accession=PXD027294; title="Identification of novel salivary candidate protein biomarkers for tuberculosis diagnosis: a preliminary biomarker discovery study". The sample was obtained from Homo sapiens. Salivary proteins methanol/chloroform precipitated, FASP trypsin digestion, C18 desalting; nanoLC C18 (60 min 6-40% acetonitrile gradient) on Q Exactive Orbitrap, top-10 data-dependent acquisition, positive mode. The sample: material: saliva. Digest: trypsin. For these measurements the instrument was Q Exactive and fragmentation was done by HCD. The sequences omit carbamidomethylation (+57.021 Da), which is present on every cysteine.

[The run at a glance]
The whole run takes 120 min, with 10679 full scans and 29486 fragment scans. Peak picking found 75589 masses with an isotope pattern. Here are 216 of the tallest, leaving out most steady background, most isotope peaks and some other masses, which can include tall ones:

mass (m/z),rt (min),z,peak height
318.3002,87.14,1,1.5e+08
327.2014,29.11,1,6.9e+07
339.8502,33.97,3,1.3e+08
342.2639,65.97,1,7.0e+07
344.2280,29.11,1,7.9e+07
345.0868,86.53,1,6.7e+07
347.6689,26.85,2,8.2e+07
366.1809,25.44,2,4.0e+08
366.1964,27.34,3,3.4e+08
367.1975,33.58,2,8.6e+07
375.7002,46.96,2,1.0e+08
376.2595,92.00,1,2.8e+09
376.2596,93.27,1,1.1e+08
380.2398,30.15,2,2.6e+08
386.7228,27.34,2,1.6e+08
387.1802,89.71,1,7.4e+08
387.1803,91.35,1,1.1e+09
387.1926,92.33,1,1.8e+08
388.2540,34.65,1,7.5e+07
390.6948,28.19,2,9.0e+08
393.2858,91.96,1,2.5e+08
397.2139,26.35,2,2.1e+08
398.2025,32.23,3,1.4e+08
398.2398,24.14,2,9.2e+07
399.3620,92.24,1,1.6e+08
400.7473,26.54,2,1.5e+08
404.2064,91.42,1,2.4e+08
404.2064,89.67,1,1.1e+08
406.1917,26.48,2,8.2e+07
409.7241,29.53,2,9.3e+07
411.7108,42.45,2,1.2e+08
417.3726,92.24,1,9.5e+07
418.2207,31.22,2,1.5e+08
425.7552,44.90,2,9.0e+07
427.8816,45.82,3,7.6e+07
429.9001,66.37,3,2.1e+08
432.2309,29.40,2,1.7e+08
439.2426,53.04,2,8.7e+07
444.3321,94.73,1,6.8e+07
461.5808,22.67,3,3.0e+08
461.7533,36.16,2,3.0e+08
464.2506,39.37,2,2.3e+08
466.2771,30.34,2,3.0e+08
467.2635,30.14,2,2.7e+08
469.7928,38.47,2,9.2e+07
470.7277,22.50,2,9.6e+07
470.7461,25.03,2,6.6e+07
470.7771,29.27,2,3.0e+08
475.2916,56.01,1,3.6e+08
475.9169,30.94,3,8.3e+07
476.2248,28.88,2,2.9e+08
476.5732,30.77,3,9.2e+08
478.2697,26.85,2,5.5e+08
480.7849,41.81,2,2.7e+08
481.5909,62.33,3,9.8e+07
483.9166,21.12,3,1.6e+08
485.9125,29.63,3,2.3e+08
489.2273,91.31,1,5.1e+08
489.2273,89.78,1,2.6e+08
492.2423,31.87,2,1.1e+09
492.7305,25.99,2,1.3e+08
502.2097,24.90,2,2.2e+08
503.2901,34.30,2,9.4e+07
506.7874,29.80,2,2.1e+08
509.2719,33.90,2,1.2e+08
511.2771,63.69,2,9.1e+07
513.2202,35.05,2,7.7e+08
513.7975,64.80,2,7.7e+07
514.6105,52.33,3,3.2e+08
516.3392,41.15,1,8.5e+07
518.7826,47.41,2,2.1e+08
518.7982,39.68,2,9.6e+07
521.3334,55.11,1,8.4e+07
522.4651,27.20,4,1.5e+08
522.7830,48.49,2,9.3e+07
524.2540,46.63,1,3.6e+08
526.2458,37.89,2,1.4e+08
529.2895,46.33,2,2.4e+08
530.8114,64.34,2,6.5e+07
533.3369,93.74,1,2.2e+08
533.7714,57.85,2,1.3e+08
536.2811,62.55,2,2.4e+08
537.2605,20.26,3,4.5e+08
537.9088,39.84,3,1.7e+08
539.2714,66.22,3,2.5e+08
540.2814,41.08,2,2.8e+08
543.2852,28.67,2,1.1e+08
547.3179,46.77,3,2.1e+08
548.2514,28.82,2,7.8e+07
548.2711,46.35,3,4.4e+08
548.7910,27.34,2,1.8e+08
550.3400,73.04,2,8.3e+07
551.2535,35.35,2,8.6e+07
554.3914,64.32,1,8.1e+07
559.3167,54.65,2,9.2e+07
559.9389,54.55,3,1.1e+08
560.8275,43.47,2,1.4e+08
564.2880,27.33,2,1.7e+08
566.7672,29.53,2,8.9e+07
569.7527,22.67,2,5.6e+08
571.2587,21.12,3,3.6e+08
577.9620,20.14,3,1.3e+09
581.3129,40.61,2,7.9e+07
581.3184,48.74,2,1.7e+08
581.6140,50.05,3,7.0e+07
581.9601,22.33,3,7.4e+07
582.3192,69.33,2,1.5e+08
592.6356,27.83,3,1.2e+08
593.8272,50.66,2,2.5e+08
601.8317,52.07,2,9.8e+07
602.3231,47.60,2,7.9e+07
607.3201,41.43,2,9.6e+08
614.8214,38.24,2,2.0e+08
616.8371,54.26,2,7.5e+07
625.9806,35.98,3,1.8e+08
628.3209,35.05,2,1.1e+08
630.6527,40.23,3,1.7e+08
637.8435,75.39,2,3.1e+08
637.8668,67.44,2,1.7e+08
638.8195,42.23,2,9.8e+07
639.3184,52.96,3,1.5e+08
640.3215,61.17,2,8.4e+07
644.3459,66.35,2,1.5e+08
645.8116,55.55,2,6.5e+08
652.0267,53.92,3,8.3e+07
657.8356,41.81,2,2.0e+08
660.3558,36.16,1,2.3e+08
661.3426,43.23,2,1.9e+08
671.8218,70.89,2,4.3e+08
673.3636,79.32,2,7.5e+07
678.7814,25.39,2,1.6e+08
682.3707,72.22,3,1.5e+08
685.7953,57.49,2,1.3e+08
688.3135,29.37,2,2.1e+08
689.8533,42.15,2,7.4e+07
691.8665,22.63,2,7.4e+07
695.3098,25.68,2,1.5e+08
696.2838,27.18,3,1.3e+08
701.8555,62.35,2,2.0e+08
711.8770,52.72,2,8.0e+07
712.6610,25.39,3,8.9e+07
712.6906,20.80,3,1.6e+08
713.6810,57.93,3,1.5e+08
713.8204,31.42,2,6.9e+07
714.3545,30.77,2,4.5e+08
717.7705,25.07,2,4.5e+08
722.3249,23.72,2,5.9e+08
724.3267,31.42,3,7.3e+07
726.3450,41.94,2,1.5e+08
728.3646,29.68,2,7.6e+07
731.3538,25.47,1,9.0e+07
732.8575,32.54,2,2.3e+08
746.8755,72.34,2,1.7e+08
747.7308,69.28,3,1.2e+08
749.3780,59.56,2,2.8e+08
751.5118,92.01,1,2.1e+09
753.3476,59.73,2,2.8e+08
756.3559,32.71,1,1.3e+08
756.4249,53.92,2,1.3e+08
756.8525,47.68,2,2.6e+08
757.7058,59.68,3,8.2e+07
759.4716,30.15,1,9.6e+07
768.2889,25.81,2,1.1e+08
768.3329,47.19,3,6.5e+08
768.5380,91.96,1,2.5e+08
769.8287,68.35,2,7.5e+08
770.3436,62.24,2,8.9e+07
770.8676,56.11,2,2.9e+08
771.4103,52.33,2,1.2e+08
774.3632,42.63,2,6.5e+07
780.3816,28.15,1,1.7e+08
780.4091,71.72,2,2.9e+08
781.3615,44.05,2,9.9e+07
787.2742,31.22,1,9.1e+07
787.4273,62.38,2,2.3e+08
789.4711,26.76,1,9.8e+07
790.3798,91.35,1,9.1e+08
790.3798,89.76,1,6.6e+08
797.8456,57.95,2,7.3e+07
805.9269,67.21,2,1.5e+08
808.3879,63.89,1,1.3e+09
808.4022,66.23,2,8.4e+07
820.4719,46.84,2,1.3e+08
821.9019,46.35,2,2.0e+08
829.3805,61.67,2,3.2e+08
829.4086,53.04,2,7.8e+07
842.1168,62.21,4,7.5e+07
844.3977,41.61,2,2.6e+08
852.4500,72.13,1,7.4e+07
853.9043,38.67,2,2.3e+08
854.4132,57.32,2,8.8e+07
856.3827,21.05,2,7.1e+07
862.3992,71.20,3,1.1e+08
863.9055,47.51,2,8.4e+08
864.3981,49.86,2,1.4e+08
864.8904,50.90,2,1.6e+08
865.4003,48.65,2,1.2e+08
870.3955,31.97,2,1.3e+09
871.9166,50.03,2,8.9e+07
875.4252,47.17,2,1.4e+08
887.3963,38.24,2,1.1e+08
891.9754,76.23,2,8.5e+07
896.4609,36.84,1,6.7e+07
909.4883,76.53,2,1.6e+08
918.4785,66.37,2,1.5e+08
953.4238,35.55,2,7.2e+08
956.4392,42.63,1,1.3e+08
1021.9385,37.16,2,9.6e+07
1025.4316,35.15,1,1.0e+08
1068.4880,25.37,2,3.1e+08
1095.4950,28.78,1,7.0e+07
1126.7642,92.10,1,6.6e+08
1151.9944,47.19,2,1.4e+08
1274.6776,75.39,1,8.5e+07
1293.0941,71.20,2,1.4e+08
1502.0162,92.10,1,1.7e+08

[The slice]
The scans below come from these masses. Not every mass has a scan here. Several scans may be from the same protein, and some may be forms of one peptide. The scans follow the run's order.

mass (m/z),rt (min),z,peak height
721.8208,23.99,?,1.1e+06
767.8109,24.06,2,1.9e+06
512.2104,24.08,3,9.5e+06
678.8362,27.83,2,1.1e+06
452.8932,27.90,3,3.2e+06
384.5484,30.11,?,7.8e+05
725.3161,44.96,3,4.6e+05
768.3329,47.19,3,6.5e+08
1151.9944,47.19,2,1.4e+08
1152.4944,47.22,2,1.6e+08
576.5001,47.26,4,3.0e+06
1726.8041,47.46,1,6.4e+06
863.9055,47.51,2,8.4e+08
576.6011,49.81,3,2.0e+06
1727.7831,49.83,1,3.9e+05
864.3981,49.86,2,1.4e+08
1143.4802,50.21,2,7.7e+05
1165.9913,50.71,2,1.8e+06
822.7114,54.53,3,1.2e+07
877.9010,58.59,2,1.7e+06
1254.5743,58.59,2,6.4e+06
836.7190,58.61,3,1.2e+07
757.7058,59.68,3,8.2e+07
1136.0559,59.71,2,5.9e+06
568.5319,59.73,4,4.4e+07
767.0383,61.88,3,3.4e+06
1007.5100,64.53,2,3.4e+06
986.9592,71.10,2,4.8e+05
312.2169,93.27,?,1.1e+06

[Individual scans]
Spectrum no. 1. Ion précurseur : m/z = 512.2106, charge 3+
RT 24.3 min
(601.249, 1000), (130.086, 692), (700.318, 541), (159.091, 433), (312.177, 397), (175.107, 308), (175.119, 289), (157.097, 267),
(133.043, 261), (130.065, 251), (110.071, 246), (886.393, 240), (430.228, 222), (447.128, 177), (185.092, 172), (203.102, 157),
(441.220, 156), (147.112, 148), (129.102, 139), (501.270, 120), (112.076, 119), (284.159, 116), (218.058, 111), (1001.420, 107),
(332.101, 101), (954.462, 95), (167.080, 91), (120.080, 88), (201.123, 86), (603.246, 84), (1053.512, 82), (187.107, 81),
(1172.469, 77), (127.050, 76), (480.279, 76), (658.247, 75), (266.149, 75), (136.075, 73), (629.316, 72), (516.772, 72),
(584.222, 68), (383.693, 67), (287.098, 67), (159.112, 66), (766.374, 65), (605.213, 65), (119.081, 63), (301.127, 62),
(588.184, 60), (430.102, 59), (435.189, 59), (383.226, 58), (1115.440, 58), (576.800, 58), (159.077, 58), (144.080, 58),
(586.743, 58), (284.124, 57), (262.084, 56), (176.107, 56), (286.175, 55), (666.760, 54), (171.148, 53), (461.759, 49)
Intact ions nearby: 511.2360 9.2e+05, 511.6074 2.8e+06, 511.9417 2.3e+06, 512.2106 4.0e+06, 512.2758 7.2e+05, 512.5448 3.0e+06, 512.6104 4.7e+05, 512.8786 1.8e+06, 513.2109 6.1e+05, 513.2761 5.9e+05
Proposed peptide: TTCGNDWVCEHR
Reliability: 0.99
Source protein: Alpha-amylase 1A (AMY1A, P0DUB6) (or a close relative)
Assignments:
mz,ion
110.07,imm. H
133.04,imm. C(cam)
159.09,imm. W
175.11,a2
175.12,y1
185.09,b2-H2O
203.10,b2
218.06,CG internal
262.08,TC internal
287.10,GND internal
301.13,y4 2+
312.18,y2
332.10,CGN internal
435.19,y6-NH3 2+
441.22,y3
447.13,CGND internal
584.22,y4-NH3
586.74,y9 2+
601.25,y4
658.25,y10-NH3 2+
666.76,y10 2+
700.32,y5
886.39,y6
1001.42,y7

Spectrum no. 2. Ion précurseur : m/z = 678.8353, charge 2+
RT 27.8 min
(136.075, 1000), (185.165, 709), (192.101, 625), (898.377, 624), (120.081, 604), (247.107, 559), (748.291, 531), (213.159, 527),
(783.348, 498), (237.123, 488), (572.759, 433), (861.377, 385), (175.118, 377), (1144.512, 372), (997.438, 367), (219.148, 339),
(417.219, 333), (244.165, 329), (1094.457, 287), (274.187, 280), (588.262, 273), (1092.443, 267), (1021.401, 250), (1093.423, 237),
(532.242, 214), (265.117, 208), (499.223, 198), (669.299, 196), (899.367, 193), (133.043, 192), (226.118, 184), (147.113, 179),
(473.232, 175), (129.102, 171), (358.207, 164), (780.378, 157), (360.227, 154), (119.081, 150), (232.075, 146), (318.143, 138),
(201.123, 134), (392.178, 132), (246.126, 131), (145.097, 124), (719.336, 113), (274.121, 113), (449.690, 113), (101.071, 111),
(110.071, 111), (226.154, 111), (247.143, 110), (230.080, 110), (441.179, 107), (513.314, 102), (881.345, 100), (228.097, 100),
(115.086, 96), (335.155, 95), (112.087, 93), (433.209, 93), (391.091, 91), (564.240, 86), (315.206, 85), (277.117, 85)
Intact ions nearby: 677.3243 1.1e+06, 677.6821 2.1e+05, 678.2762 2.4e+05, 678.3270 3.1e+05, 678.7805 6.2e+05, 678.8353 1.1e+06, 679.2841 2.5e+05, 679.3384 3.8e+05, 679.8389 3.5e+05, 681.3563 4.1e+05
Proposed peptide: LVFVDNHDNQR
Reliability: 0.99
Source protein: Alpha-amylase 1A (AMY1A, P0DUB6) (or a close relative)
Assignments:
mz,ion
101.07,imm. Q
110.07,imm. H
112.09,imm. R-NH3
120.08,imm. F
175.12,y1
185.17,a2
213.16,b2
335.16,y5 2+
360.23,b3
392.18,y6 2+
417.22,y3
441.18,y7-NH3 2+
449.69,y7 2+
499.22,y8 2+
532.24,y4
564.24,y9-NH3 2+
572.76,y9 2+
669.30,y5
783.35,y6
881.35,y7-NH3
898.38,y7
997.44,y8
1144.51,y9

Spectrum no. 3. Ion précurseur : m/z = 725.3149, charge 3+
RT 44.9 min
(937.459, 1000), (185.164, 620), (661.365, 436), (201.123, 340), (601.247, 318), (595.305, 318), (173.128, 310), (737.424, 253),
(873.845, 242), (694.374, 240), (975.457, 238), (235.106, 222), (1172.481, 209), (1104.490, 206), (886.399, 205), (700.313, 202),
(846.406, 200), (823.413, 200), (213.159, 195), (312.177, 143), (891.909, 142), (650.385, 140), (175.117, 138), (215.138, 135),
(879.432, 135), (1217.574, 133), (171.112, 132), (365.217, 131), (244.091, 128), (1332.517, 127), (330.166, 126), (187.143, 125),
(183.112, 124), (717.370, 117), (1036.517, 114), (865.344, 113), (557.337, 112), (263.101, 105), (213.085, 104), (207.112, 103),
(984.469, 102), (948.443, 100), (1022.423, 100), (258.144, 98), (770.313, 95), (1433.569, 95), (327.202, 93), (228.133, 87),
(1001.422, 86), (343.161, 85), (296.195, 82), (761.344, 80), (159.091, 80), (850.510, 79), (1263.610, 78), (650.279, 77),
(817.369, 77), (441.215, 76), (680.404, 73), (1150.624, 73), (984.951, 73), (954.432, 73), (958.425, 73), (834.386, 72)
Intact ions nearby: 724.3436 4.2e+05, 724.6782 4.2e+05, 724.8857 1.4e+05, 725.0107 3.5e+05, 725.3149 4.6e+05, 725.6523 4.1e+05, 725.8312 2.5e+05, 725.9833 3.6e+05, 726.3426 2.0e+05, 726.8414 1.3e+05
Against scan 1, the neutral mass is about 639.31 Da heavier. Shared peaks include that scan's y1, y2, y3, y4, y5, y6 and y7.
Proposed peptide: VTINPDTTCGNDWVCEHR
Reliability: 0.99
Source protein: Alpha-amylase 1A (AMY1A, P0DUB6) (or a close relative)
Assignments:
mz,ion
159.09,imm. W
173.13,a2
175.12,y1
183.11,b2-H2O
201.12,b2
296.20,b3-H2O
312.18,y2
441.22,y3
601.25,y4
700.31,y5
865.34,y14-NH3 2+
873.85,y14 2+
886.40,y6
1001.42,y7
1172.48,y9
1332.52,y10
1433.57,y11

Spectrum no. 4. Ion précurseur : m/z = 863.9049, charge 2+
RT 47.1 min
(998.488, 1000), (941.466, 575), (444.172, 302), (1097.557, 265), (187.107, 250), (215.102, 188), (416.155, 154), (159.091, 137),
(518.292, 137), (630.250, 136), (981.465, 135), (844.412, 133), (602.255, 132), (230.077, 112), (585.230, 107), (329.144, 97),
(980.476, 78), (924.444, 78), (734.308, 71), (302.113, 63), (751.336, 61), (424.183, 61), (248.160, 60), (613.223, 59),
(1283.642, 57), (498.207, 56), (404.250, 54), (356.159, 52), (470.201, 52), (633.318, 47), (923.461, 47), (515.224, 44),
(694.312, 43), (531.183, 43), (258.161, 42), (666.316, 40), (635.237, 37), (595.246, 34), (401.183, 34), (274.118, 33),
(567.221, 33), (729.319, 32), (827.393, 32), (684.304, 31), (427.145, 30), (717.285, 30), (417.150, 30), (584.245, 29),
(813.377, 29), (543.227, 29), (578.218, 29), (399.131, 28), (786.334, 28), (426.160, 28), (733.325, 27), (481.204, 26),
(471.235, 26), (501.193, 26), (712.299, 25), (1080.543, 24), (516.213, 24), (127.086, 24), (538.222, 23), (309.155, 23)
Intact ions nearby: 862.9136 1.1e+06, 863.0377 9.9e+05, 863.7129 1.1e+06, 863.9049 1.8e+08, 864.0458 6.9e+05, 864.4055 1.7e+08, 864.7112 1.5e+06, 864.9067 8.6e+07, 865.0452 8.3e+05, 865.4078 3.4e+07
Proposed peptide: DVNDWVGPPNDNGVTK
Reliability: 0.99
Source protein: Alpha-amylase 1A (AMY1A, P0DUB6)
Assignments:
mz,ion
159.09,imm. W
187.11,a2
215.10,b2
230.08,ND internal
248.16,y2
274.12,DW-CO internal
302.11,DW internal
309.16,PPN internal
329.14,b3
401.18,DWV internal
404.25,y4
416.16,NDW internal
424.18,PPND internal
426.16,b4-H2O
427.15,b4-NH3
444.17,b4
471.24,y9 2+
515.22,VNDW internal
518.29,y5
538.22,PPNDN internal
595.25,PPNDNG internal
602.26,a5
613.22,b5-NH3
630.25,b5
633.32,y6
712.30,b6-NH3
729.32,b6
786.33,b7
827.39,y8-NH3
844.41,y8
923.46,y9-H2O
924.44,y9-NH3
941.47,y9
980.48,y10-H2O
981.47,y10-NH3
998.49,y10
1097.56,y11
1283.64,y12

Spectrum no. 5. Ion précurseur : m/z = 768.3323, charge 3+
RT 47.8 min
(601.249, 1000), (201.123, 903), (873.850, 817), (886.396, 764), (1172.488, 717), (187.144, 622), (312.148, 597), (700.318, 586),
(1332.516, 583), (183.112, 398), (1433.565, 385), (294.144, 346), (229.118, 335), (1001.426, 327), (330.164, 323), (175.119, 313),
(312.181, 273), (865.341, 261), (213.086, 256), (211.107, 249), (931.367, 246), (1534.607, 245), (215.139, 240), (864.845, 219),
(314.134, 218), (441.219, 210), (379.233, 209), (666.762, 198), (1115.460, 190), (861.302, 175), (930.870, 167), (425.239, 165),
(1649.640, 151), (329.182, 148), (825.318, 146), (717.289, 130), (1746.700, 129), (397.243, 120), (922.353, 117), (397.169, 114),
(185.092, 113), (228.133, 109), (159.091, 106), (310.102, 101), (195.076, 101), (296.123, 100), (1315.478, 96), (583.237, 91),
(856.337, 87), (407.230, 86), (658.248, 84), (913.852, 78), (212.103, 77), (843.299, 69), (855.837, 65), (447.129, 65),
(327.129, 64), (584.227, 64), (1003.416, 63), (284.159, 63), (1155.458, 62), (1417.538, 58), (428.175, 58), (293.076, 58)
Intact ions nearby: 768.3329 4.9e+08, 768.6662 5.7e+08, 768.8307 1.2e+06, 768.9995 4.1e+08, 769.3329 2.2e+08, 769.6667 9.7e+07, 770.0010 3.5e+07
Against scan 3, the neutral mass is about 129.05 Da heavier. Shared peaks include scan 3's y4, y5, y6, y7, y9, y10, y11 and y14 2+.
Proposed peptide: EVTINPDTTCGNDWVCEHR
Reliability: 0.99
Source protein: Alpha-amylase 1A (AMY1A, P0DUB6) (or a close relative)
Assignments:
mz,ion
159.09,imm. W
175.12,y1
185.09,PD-CO internal
187.14,TI-CO internal
201.12,a2
211.11,b2-H2O
212.10,NP internal
213.09,PD internal
215.14,TI internal
228.13,IN internal
229.12,b2
296.12,PDT-H2O internal
312.18,y2
314.13,PDT internal
327.13,NPD internal
329.18,TIN internal
330.16,b3
425.24,b4-H2O
428.18,NPDT internal
441.22,y3
447.13,CGND internal
583.24,y4-H2O
584.23,y4-NH3
601.25,y4
658.25,y10-NH3 2+
666.76,y10 2+
700.32,y5
717.29,y11 2+
825.32,y13 2+
864.85,y14-H2O 2+
865.34,y14-NH3 2+
873.85,y14 2+
886.40,y6
922.35,y15-NH3 2+
930.87,y15 2+
931.37,y15 2+ iso1
1001.43,y7
1115.46,y8
1155.46,y9-NH3
1172.49,y9
1332.52,y10
1433.57,y11
1534.61,y12
1649.64,y13
1746.70,y14

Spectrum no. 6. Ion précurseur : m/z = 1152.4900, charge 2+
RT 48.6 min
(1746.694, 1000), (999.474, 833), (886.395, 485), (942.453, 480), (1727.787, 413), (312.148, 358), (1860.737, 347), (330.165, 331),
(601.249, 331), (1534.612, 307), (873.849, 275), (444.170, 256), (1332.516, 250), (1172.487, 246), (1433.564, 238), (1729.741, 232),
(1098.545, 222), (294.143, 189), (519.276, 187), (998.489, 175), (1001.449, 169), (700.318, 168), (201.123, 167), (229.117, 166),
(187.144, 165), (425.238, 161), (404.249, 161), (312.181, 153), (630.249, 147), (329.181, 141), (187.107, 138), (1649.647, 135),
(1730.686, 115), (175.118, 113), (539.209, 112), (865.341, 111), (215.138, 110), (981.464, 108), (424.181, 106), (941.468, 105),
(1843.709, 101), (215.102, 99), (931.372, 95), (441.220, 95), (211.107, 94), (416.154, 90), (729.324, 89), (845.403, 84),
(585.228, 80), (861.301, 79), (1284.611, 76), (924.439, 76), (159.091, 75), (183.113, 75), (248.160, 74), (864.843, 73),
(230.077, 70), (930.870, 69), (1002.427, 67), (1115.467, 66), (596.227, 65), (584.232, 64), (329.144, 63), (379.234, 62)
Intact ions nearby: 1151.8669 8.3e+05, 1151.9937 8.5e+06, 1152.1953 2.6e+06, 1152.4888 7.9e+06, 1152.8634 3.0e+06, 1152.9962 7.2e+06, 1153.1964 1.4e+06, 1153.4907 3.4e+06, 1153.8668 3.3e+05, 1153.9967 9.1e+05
Proposed peptide: EVTINPDTTCGNDWVCEHR via the M+1 peak
Reliability: 0.90
Source protein: Alpha-amylase 1A (AMY1A, P0DUB6) (or a close relative)
Assignments:
mz,ion
159.09,imm. W
175.12,y1
187.14,TI-CO internal
201.12,a2
211.11,b2-H2O
215.14,TI internal
229.12,b2
230.08,ND internal
312.18,y2
329.18,TIN internal
330.17,b3
416.15,NDW internal
425.24,b4-H2O
441.22,y3
601.25,y4
700.32,y5
864.84,y14-H2O 2+
865.34,y14-NH3 2+
873.85,y14 2+
886.40,y6
930.87,y15 2+
931.37,y15 2+ iso1
1115.47,y8
1172.49,y9
1332.52,y10
1433.56,y11
1534.61,y12
1649.65,y13
1746.69,y14
1843.71,y15-NH3
1860.74,y15

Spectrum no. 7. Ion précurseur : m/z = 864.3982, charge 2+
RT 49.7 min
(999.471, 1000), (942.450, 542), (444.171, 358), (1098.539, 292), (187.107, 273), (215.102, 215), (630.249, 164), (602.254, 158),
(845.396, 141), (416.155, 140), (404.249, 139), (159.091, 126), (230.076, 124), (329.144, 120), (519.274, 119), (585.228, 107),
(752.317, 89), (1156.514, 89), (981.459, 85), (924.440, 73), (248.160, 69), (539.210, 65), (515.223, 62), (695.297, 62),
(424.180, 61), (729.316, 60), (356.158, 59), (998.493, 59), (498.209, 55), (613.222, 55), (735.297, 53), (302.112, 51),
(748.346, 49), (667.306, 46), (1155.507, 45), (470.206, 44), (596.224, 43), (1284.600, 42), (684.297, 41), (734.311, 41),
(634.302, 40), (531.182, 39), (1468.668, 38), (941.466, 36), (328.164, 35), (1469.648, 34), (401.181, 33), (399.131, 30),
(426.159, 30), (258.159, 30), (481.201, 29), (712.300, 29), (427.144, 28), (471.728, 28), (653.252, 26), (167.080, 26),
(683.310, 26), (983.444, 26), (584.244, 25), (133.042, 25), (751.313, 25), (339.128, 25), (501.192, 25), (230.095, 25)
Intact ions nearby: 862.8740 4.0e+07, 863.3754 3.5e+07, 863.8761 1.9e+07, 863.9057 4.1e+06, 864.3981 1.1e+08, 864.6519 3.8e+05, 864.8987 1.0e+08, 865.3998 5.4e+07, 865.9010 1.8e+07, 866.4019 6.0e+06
Relative to scan 4, the neutral mass is about 0.99 Da heavier. Shared peaks include that scan's b2, b3, b4, b5, b6, y2 and y4. Moved by the same mass, divided by the ion's charge: scan 4's y5 to 519.27, y6 to 634.30, y8 to 845.40, y9 to 942.45, y9 2+ to 471.73.
Proposed peptide: DVNDWVGPPNDN(+0.98)GVTK
Reliability: 0.99
Source protein: Alpha-amylase 1A (AMY1A, P0DUB6)
Assignments:
mz,ion
159.09,imm. W
187.11,a2
215.10,b2
230.08,ND internal
248.16,y2
302.11,DW internal
329.14,b3
401.18,DWV internal
404.25,y4
416.16,NDW internal
424.18,PPND internal
426.16,b4-H2O
427.14,b4-NH3
444.17,b4
471.73,y9 2+
515.22,VNDW internal
519.27,y5
539.21,PPNDN(+0.98) internal
602.25,a5
613.22,b5-NH3
630.25,b5
634.30,y6
729.32,b6
748.35,y7
845.40,y8
924.44,y9-H2O
942.45,y9
981.46,y10-H2O
999.47,y10
1098.54,y11

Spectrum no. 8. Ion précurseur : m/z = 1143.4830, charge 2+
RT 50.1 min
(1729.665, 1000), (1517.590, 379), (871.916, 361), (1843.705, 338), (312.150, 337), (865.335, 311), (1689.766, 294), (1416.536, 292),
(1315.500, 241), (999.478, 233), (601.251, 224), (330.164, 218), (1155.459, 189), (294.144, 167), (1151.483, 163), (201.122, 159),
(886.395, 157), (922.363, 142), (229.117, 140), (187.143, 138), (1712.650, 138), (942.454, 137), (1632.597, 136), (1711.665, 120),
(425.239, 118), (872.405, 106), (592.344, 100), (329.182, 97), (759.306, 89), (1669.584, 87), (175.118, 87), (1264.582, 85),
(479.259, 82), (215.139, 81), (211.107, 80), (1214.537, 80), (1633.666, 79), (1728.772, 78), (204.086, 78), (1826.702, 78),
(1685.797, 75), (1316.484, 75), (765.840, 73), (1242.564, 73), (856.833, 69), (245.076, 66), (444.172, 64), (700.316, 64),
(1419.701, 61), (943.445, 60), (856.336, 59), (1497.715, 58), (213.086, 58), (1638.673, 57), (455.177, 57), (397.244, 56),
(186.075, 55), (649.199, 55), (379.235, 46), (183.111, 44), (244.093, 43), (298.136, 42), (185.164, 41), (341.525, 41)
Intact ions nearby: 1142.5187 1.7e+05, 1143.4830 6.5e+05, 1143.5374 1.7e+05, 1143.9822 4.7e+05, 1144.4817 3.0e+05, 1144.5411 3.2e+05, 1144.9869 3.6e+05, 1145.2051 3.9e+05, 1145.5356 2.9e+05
Relative to scan 5, the neutral mass is about 17.02 Da lighter. The peaks in common include that scan's b2, b3, y1, y4, y5 and y6. Moved by the same mass: scan 5's y9 to 1155.46, y10 to 1315.50, y11 to 1416.54, y12 to 1517.59, y13 to 1632.60.
Proposed peptide: EVTINPDTTCGN(-17.03)DWVCEHR
Reliability: 0.70
Source protein: Alpha-amylase 1A (AMY1A, P0DUB6) (or a close relative), if the peptide is right
Assignments:
mz,ion
175.12,y1
187.14,TI-CO internal
201.12,a2
211.11,b2-H2O
213.09,PD internal
215.14,TI internal
229.12,b2
329.18,TIN internal
330.16,b3
425.24,b4-H2O
601.25,y4
700.32,y5
856.34,y14-H2O 2+
856.83,y14-H2O 2+ iso1
865.34,y14 2+
886.40,y6
922.36,y15 2+
1155.46,y9
1315.50,y10
1416.54,y11
1517.59,y12
1632.60,y13
1711.67,y14-H2O
1712.65,y14-NH3
1729.67,y14
1843.71,y15

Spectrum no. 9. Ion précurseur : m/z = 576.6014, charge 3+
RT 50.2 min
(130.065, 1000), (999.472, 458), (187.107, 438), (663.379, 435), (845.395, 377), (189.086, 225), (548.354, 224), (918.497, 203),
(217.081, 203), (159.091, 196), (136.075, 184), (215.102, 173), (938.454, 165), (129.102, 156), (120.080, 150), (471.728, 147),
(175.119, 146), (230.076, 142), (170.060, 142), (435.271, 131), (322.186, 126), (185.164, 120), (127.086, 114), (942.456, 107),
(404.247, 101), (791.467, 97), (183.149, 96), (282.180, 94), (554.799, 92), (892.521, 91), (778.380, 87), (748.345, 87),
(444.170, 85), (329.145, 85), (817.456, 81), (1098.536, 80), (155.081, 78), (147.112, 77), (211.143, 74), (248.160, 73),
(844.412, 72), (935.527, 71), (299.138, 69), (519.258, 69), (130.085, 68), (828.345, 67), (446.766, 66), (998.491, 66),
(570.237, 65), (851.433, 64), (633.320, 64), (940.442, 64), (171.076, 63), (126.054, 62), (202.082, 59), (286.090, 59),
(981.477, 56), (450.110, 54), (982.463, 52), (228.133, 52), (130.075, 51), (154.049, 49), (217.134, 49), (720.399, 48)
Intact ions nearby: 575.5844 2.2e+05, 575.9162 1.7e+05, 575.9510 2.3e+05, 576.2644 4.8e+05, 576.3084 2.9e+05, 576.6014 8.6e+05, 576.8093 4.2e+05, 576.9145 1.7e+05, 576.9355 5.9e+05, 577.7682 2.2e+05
Same neutral mass as scan 7, in a different charge state and at about the same time. A modification may sit on another residue here, which would move the fragments between the two sites. Recurring here: scan 7's y2, y4, y7, y8, y9, y9 2+, y10 and y11.
Proposed peptide: DVNDWVGPPN(+0.98)DNGVTK
Reliability: 0.65
Close rivals: DVNDWVGPPNDN(+0.98)GVTK - 0.35
Source protein: Alpha-amylase 1A (AMY1A, P0DUB6)
Assignments for the leading candidate:
mz,ion
129.10,y1-H2O
130.09,y1-NH3
147.11,y1
159.09,imm. W
187.11,a2
215.10,b2
248.16,y2
329.15,b3
404.25,y4
444.17,b4
471.73,y9 2+
633.32,y6
748.35,y7
845.40,y8
942.46,y9
999.47,y10
1098.54,y11

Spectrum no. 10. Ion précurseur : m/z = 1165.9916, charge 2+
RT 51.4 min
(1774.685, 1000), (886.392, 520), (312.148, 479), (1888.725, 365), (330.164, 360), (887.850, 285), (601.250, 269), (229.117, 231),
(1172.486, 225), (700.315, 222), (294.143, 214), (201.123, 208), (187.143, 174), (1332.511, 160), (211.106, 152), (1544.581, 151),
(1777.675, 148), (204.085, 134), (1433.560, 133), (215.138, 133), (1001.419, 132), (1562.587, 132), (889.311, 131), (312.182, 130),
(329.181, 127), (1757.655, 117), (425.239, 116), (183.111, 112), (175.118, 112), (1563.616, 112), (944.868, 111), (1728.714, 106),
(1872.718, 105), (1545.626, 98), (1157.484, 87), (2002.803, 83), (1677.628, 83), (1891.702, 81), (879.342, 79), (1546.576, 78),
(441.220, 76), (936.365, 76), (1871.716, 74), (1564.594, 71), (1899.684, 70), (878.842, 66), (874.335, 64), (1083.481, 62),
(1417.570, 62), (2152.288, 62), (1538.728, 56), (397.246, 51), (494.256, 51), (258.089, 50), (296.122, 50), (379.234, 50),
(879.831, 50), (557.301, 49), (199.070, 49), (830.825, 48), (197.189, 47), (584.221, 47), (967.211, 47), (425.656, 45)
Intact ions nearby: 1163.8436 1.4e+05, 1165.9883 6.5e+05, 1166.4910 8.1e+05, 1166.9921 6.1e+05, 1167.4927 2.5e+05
Compared with scan 5, this peptide measures about 27.99 Da heavier. The peaks in common include scan 5's y3, y4, y5, y6, y7, y9, y10 and y11. Moved by the same mass, divided by the ion's charge: that scan's y12 to 1562.59, y13 to 1677.63, y14 to 1774.69, y14 2+ to 887.85, y15 2+ to 944.87.
Proposed peptide: EVTINPDT(+27.99)TCGNDWVCEHR
Reliability: 0.90
Source protein: Alpha-amylase 1A (AMY1A, P0DUB6) (or a close relative)
Assignments:
mz,ion
175.12,y1
187.14,TI-CO internal
201.12,a2
211.11,b2-H2O
215.14,TI internal
229.12,b2
329.18,TIN internal
330.16,b3
425.24,b4-H2O
441.22,y3
584.22,y4-NH3
601.25,y4
700.32,y5
878.84,y14-H2O 2+
879.34,y14-NH3 2+
886.39,y6
887.85,y14 2+
936.37,y15-NH3 2+
944.87,y15 2+
1001.42,y7
1157.48,prec-NH3 2+
1172.49,y9
1332.51,y10
1433.56,y11
1544.58,y12-H2O
1562.59,y12
1677.63,y13
1757.66,y14-NH3
1774.69,y14
1871.72,y15-NH3
1872.72,y15-NH3 iso1
1888.73,y15

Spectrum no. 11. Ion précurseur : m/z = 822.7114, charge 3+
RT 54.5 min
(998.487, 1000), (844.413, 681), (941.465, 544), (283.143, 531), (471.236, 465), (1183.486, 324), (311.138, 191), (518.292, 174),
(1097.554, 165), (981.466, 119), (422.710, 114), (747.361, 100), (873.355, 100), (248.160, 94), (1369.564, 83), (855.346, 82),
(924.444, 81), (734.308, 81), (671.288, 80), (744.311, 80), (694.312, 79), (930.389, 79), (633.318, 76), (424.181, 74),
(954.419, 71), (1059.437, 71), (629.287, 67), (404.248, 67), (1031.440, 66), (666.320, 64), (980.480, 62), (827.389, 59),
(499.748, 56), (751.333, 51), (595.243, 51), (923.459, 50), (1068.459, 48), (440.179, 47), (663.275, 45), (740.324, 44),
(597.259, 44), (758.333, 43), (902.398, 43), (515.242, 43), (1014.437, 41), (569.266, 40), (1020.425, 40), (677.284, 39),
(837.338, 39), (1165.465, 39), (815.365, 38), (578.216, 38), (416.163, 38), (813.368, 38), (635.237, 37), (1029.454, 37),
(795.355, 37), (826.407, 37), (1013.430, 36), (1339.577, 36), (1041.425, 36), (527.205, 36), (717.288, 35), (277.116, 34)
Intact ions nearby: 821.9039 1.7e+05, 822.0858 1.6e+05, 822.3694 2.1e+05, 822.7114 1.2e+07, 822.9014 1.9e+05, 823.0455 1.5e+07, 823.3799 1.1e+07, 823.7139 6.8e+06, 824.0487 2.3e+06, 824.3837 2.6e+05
Relative to scan 4, this peptide measures about 739.32 Da heavier. Shared peaks include scan 4's y4, y5, y6, y8, y9, y9 2+, y10 and y11. Shifted by that mass: scan 4's b2 to 954.42 (b8 here), b3 to 1068.46 (b9 here), b4 to 1183.49 (b10 here), b5 to 1369.56 (b11 here).
Proposed peptide: YFEN(+0.98)GKDVNDWVGPPNDNGVTK
Reliability: 0.85
Source protein: Alpha-amylase 1A (AMY1A, P0DUB6)
Assignments:
mz,ion
248.16,y2
277.12,FE internal
283.14,a2
311.14,b2
404.25,y4
422.71,y8 2+
424.18,PPND internal
440.18,b3
471.24,y9 2+
499.75,y10 2+
518.29,y5
595.24,PPNDNG internal
597.26,PNDNGV internal
633.32,y6
740.32,b6
747.36,y7
826.41,y8-H2O
827.39,y8-NH3
837.34,b7-H2O
844.41,y8
855.35,b7
923.46,y9-H2O
924.44,y9-NH3
941.47,y9
954.42,b8
980.48,y10-H2O
981.47,y10-NH3
998.49,y10
1068.46,b9
1097.55,y11
1165.47,b10-H2O
1183.49,b10
1369.56,b11

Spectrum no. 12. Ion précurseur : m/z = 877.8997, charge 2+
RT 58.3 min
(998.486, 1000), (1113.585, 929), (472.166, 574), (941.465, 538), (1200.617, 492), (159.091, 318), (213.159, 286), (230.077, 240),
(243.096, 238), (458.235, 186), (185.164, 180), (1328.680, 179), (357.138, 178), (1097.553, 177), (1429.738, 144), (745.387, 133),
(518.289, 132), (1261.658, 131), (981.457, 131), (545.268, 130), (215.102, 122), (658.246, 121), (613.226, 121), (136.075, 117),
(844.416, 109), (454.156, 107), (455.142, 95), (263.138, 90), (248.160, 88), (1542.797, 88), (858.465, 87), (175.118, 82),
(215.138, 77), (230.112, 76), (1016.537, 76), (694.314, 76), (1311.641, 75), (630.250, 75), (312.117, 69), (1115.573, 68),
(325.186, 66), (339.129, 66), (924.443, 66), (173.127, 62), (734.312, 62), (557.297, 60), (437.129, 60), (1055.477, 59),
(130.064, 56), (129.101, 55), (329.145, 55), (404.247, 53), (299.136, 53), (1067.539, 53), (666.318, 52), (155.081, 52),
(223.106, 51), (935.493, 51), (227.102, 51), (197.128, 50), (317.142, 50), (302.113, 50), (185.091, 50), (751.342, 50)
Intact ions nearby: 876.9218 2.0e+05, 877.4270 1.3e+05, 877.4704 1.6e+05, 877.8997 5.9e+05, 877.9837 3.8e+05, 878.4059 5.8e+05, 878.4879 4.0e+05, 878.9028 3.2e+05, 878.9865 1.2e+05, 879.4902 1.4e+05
Relative to scan 4, the neutral mass is about 27.99 Da heavier. Shared peaks include scan 4's y2, y4, y5, y8, y9, y10 and y11. Moved by the same mass: scan 4's b2 to 243.10, b3 to 357.14, b4 to 472.17, b5 to 658.25.
Proposed peptide: (+27.99)-DVNDWVGPPNDNGVTK
Reliability: 0.75
Source protein: Alpha-amylase 1A (AMY1A, P0DUB6), if the peptide is right
Assignments:
mz,ion
129.10,y1-H2O
155.08,GP internal
159.09,imm. W
215.10,a2
230.08,ND internal
243.10,b2
248.16,y2
302.11,DW internal
329.15,a3
339.13,b3-H2O
357.14,b3
404.25,y4
454.16,b4-H2O
455.14,b4-NH3
472.17,b4
518.29,y5
630.25,a5
658.25,b5
844.42,y8
924.44,y9-NH3
941.47,y9
981.46,y10-NH3
998.49,y10
1097.55,y11

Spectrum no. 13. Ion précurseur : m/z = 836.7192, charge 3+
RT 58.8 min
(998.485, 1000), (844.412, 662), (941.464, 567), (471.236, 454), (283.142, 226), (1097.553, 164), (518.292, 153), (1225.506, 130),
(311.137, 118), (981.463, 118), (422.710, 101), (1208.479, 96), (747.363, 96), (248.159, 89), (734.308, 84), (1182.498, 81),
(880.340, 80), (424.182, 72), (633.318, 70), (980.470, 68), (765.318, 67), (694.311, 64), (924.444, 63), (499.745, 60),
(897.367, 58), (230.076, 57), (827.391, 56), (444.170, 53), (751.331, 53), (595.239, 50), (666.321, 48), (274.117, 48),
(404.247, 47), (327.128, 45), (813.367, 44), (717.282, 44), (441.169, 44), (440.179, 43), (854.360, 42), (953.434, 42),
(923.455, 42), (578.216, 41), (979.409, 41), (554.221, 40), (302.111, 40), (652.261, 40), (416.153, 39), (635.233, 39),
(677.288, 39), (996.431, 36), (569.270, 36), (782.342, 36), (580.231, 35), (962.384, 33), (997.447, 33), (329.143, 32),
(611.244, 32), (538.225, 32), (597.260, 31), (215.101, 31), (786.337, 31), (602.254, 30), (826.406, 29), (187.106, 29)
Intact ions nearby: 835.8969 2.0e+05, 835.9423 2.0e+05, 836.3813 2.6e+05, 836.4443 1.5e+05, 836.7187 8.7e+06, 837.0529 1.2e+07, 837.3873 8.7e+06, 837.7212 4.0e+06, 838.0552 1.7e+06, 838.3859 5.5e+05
Compared with scan 11, this peptide measures about 42.02 Da heavier. Recurring here: scan 11's y7, y8, y8 2+, y9, y9 2+, y10, y10 2+ and y11. Moved by the same mass: that scan's b6 to 782.34, b7 to 897.37, b8 to 996.43, b10 to 1225.51.
Proposed peptide: YFENGK(+43.01)DVNDWVGPPNDNGVTK
Reliability: 0.90
Source protein: Alpha-amylase 1A (AMY1A, P0DUB6)
Assignments:
mz,ion
187.11,DV-CO internal
215.10,DV internal
230.08,ND internal
248.16,y2
274.12,DW-CO internal
283.14,a2
302.11,DW internal
311.14,b2
327.13,PND internal
329.14,DVN internal
404.25,y4
416.15,NDW internal
422.71,y8 2+
424.18,PPND internal
440.18,b3
441.17,PNDN internal
444.17,DVND internal
471.24,y9 2+
499.75,y10 2+
518.29,y5
538.23,PPNDN internal
554.22,b4
597.26,PNDNGV internal
611.24,b5
633.32,y6
747.36,y7
765.32,b6-NH3
782.34,b6
826.41,y8-H2O
827.39,y8-NH3
844.41,y8
880.34,b7-NH3
897.37,b7
923.46,y9-H2O
924.44,y9-NH3
941.46,y9
979.41,b8-NH3
980.47,y10-H2O
981.46,y10-NH3
996.43,b8
998.49,y10
1097.55,y11
1208.48,b10-NH3
1225.51,b10

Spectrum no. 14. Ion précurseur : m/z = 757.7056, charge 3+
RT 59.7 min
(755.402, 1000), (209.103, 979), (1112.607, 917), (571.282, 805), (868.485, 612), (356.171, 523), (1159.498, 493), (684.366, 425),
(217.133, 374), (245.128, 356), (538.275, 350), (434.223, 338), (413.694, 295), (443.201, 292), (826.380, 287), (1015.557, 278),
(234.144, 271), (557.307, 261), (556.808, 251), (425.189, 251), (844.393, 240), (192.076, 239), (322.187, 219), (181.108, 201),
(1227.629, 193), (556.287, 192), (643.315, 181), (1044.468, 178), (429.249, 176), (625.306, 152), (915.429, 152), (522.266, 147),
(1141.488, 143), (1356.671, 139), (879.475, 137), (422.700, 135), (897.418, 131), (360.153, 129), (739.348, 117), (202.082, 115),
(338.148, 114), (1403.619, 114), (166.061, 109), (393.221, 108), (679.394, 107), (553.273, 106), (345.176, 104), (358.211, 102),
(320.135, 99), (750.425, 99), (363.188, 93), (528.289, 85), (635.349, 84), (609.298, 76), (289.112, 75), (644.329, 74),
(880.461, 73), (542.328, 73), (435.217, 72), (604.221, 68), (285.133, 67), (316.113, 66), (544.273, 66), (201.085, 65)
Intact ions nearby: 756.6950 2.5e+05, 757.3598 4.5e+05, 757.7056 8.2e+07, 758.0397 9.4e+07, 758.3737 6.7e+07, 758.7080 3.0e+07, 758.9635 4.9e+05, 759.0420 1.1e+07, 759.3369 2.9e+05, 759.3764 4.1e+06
Proposed peptide: AHFSISNSAEDPFIAIHAESK
Reliability: 0.99
Source protein: Alpha-amylase 1A (AMY1A, P0DUB6) (or a close relative)
Assignments:
mz,ion
181.11,a2
201.09,AE internal
202.08,SN internal
209.10,b2
217.13,PF-CO internal
234.14,y2
245.13,PF internal
285.13,HF internal
289.11,SNS internal
316.11,AED internal
322.19,AIH internal
345.18,y3-H2O
356.17,b3
358.21,PFI internal
360.15,DPF internal
363.19,y3
393.22,AIHA internal
413.69,b8-H2O 2+
422.70,b8 2+
425.19,b4-H2O
429.25,PFIA internal
434.22,y4
443.20,b4
528.29,a5
538.28,b5-H2O
542.33,PFIAI internal
553.27,y5-H2O
556.29,b5
556.81,y10 2+
557.31,y10 2+ iso1
571.28,y5
625.31,b6-H2O
643.32,b6
679.39,PFIAIH internal
684.37,y6
739.35,b7-H2O
755.40,y7
826.38,b8-H2O
844.39,b8
868.49,y8
897.42,b9-H2O
915.43,b9
1015.56,y9
1044.47,b10
1112.61,y10
1141.49,b11-H2O
1159.50,b11
1227.63,y11
1356.67,y12
1403.62,b13

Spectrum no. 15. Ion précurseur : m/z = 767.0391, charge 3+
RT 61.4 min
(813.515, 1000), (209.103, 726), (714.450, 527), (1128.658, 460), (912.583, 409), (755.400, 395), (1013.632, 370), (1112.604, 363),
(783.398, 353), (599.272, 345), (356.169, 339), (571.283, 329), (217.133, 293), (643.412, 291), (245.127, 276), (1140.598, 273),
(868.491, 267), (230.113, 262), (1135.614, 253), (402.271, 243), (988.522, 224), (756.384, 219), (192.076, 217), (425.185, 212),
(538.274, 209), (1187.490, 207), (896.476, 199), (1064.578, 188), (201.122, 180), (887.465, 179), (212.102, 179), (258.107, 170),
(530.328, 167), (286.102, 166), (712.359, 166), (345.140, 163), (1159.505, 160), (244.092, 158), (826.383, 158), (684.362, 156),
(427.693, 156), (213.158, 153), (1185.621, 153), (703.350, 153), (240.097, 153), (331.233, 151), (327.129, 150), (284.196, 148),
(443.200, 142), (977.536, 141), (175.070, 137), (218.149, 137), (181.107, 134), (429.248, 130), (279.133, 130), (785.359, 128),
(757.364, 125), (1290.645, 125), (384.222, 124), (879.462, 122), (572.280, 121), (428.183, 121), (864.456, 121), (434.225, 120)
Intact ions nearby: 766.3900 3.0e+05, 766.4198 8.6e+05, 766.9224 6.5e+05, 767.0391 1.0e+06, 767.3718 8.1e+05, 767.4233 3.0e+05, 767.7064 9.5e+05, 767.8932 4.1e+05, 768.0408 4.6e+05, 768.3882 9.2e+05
Proposed peptide: unknown

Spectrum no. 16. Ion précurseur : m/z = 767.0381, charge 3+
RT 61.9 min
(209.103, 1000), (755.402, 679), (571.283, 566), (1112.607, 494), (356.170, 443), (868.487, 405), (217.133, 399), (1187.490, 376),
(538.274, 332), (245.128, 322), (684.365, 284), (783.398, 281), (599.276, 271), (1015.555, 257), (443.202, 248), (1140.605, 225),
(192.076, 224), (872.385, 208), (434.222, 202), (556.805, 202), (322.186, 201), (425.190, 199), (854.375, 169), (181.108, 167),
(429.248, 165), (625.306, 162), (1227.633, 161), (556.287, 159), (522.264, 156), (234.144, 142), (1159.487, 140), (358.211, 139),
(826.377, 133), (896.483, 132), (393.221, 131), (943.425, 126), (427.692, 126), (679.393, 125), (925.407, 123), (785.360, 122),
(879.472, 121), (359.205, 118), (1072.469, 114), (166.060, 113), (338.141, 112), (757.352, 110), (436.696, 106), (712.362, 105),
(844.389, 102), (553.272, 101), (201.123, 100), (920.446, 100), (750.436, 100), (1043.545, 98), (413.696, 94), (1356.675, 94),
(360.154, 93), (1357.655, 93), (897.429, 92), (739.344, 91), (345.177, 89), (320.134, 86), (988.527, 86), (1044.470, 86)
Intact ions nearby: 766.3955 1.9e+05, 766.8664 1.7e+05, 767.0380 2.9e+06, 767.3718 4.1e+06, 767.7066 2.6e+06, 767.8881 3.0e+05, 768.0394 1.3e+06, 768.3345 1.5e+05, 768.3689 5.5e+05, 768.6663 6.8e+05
Relative to scan 14, the neutral mass is about 28.00 Da heavier. Recurring here: that scan's y6, y7, y8, y9, y10, y10 2+, y11 and y12. Moved by the same mass, divided by the ion's charge: scan 14's b8 to 872.39, b8 2+ to 436.70, b9 to 943.43, b10 to 1072.47, b11 to 1187.49.
Proposed peptide: AHFSISNS(+27.99)AEDPFIAIHAESK
Reliability: 0.80
Close rivals: AHFSIS(+27.99)NSAEDPFIAIHAESK - 0.10
Source protein: Alpha-amylase 1A (AMY1A, P0DUB6) (or a close relative)
Assignments for the leading candidate:
mz,ion
181.11,a2
201.12,SI internal
209.10,b2
217.13,PF-CO internal
234.14,y2
245.13,PF internal
322.19,AIH internal
345.18,y3-H2O
356.17,b3
358.21,PFI internal
360.15,DPF internal
393.22,AIHA internal
425.19,b4-H2O
427.69,b8-H2O 2+
429.25,PFIA internal
434.22,y4
436.70,b8 2+
443.20,b4
538.27,b5-H2O
553.27,y5-H2O
556.29,b5
556.81,y10 2+
571.28,y5
625.31,b6-H2O
679.39,PFIAIH internal
684.37,y6
739.34,b7-H2O
755.40,y7
844.39,a8
854.38,b8-H2O
868.49,y8
872.39,b8
920.45,y17-NH3 2+
925.41,b9-H2O
943.43,b9
1015.56,y9
1044.47,a10
1072.47,b10
1112.61,y10
1187.49,b11
1227.63,y11
1356.68,y12

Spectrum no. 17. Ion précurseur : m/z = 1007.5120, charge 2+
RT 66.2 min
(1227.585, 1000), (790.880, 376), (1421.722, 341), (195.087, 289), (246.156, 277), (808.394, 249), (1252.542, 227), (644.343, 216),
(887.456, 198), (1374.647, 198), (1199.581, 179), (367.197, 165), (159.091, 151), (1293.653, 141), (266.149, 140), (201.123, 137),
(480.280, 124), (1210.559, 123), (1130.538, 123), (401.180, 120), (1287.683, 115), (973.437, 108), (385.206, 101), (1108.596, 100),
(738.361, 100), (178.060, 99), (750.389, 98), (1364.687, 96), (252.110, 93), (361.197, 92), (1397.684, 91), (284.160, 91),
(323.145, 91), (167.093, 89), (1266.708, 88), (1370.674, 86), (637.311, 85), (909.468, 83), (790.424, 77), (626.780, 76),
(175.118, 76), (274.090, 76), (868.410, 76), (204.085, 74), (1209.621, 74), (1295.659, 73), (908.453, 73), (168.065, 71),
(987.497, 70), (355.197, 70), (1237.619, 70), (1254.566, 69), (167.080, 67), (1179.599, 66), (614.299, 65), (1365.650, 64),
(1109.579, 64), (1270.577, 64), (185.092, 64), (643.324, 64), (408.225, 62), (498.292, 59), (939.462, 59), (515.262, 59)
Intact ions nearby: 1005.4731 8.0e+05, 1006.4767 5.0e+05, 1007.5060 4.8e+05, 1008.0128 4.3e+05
Proposed peptide: NQRGHGAGGASILTFWDAR
Reliability: 0.90
Source protein: Alpha-amylase 1A (AMY1A, P0DUB6) (or a close relative)
Assignments:
mz,ion
159.09,imm. W
175.12,y1
246.16,y2
808.39,y16 2+
908.45,y7
1108.60,y9
1179.60,y10
1293.65,y12
1364.69,y13
1421.72,y14

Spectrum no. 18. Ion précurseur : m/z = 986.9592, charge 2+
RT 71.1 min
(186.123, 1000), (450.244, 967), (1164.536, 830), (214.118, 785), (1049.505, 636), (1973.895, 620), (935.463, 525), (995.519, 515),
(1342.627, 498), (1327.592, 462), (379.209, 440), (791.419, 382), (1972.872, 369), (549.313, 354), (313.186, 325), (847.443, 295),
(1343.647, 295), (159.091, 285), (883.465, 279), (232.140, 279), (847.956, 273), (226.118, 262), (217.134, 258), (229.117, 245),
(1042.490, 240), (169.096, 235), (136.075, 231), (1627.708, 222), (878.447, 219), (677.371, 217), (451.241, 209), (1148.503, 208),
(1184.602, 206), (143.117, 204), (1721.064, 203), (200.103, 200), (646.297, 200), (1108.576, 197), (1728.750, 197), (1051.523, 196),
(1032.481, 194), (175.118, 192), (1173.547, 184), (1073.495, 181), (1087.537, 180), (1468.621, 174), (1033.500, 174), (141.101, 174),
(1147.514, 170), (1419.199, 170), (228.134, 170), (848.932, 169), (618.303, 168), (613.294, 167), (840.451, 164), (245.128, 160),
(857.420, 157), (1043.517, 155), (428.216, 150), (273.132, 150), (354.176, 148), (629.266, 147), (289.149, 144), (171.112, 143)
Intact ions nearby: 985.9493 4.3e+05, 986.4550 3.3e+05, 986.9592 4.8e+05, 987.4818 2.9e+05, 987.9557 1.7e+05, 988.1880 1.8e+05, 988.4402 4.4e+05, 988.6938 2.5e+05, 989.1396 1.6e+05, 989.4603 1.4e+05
Proposed peptide: PFTNWYDNGSNQVAFGR
Reliability: 0.90
Source protein: Alpha-amylase 1A (AMY1A, P0DUB6) (or a close relative)
Assignments:
mz,ion
136.08,imm. Y
143.12,VA-CO internal
159.09,imm. W
171.11,VA internal
175.12,y1
217.13,a2
228.13,QV internal
232.14,y2
245.13,b2
379.21,y3
450.24,y4
549.31,y5
618.30,a5
629.27,b5-NH3
646.30,b5
677.37,y6
791.42,y7
878.45,y8
935.46,y9
1032.48,y10-NH3
1049.51,y10
1147.51,y11-NH3
1164.54,y11
1327.59,y12
1627.71,y14
1728.75,y15

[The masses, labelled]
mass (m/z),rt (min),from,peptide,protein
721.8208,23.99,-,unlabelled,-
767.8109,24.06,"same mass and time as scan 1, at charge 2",TTCGNDWVCEHR,AMY1A (or a close relative)
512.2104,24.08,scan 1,TTCGNDWVCEHR,AMY1A (or a close relative)
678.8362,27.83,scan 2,LVFVDNHDNQR,AMY1A (or a close relative)
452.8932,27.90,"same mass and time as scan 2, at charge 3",LVFVDNHDNQR,AMY1A (or a close relative)
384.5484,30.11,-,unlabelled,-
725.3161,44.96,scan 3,VTINPDTTCGNDWVCEHR,AMY1A (or a close relative)
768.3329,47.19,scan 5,EVTINPDTTCGNDWVCEHR,AMY1A (or a close relative)
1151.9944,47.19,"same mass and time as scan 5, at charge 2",EVTINPDTTCGNDWVCEHR,AMY1A (or a close relative)
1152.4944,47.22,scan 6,EVTINPDTTCGNDWVCEHR via the M+1 peak,AMY1A (or a close relative)
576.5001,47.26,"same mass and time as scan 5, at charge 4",EVTINPDTTCGNDWVCEHR,AMY1A (or a close relative)
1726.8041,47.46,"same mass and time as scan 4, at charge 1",DVNDWVGPPNDNGVTK,AMY1A
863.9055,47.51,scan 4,DVNDWVGPPNDNGVTK,AMY1A
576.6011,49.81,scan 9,DVNDWVGPPN(+0.98)DNGVTK (site uncertain),AMY1A
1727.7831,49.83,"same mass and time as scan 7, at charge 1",DVNDWVGPPNDN(+0.98)GVTK,AMY1A
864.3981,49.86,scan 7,DVNDWVGPPNDN(+0.98)GVTK,AMY1A
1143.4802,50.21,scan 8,EVTINPDTTCGN(-17.03)DWVCEHR (uncertain),"AMY1A (or a close relative), if the peptide is right"
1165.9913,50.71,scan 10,EVTINPDT(+27.99)TCGNDWVCEHR,AMY1A (or a close relative)
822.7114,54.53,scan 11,YFEN(+0.98)GKDVNDWVGPPNDNGVTK,AMY1A
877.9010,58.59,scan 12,(+27.99)-DVNDWVGPPNDNGVTK (uncertain),"AMY1A, if the peptide is right"
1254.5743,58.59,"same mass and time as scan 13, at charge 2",YFENGK(+43.01)DVNDWVGPPNDNGVTK,AMY1A
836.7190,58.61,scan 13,YFENGK(+43.01)DVNDWVGPPNDNGVTK,AMY1A
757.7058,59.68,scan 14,AHFSISNSAEDPFIAIHAESK,AMY1A (or a close relative)
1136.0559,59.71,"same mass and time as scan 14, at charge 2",AHFSISNSAEDPFIAIHAESK,AMY1A (or a close relative)
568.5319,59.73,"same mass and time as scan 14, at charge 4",AHFSISNSAEDPFIAIHAESK,AMY1A (or a close relative)
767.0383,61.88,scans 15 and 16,AHFSISNS(+27.99)AEDPFIAIHAESK (site uncertain),AMY1A (or a close relative)
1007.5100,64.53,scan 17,NQRGHGAGGASILTFWDAR,AMY1A (or a close relative)
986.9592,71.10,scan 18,PFTNWYDNGSNQVAFGR,AMY1A (or a close relative)
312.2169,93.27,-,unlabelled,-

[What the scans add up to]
- Scans 1, 2, 3, 4, 5, 6, 7, 9, 10, 11, 13, 14, 16, 17 and 18: 9 peptides of Alpha-amylase 1A (AMY1A, P0DUB6). These scans cover residues 308-334, 362-402, 420-436 and 490-510 of its 511 residues. 7 of the peptides could also come from a close relative. Scans 8 and 12 may belong here too.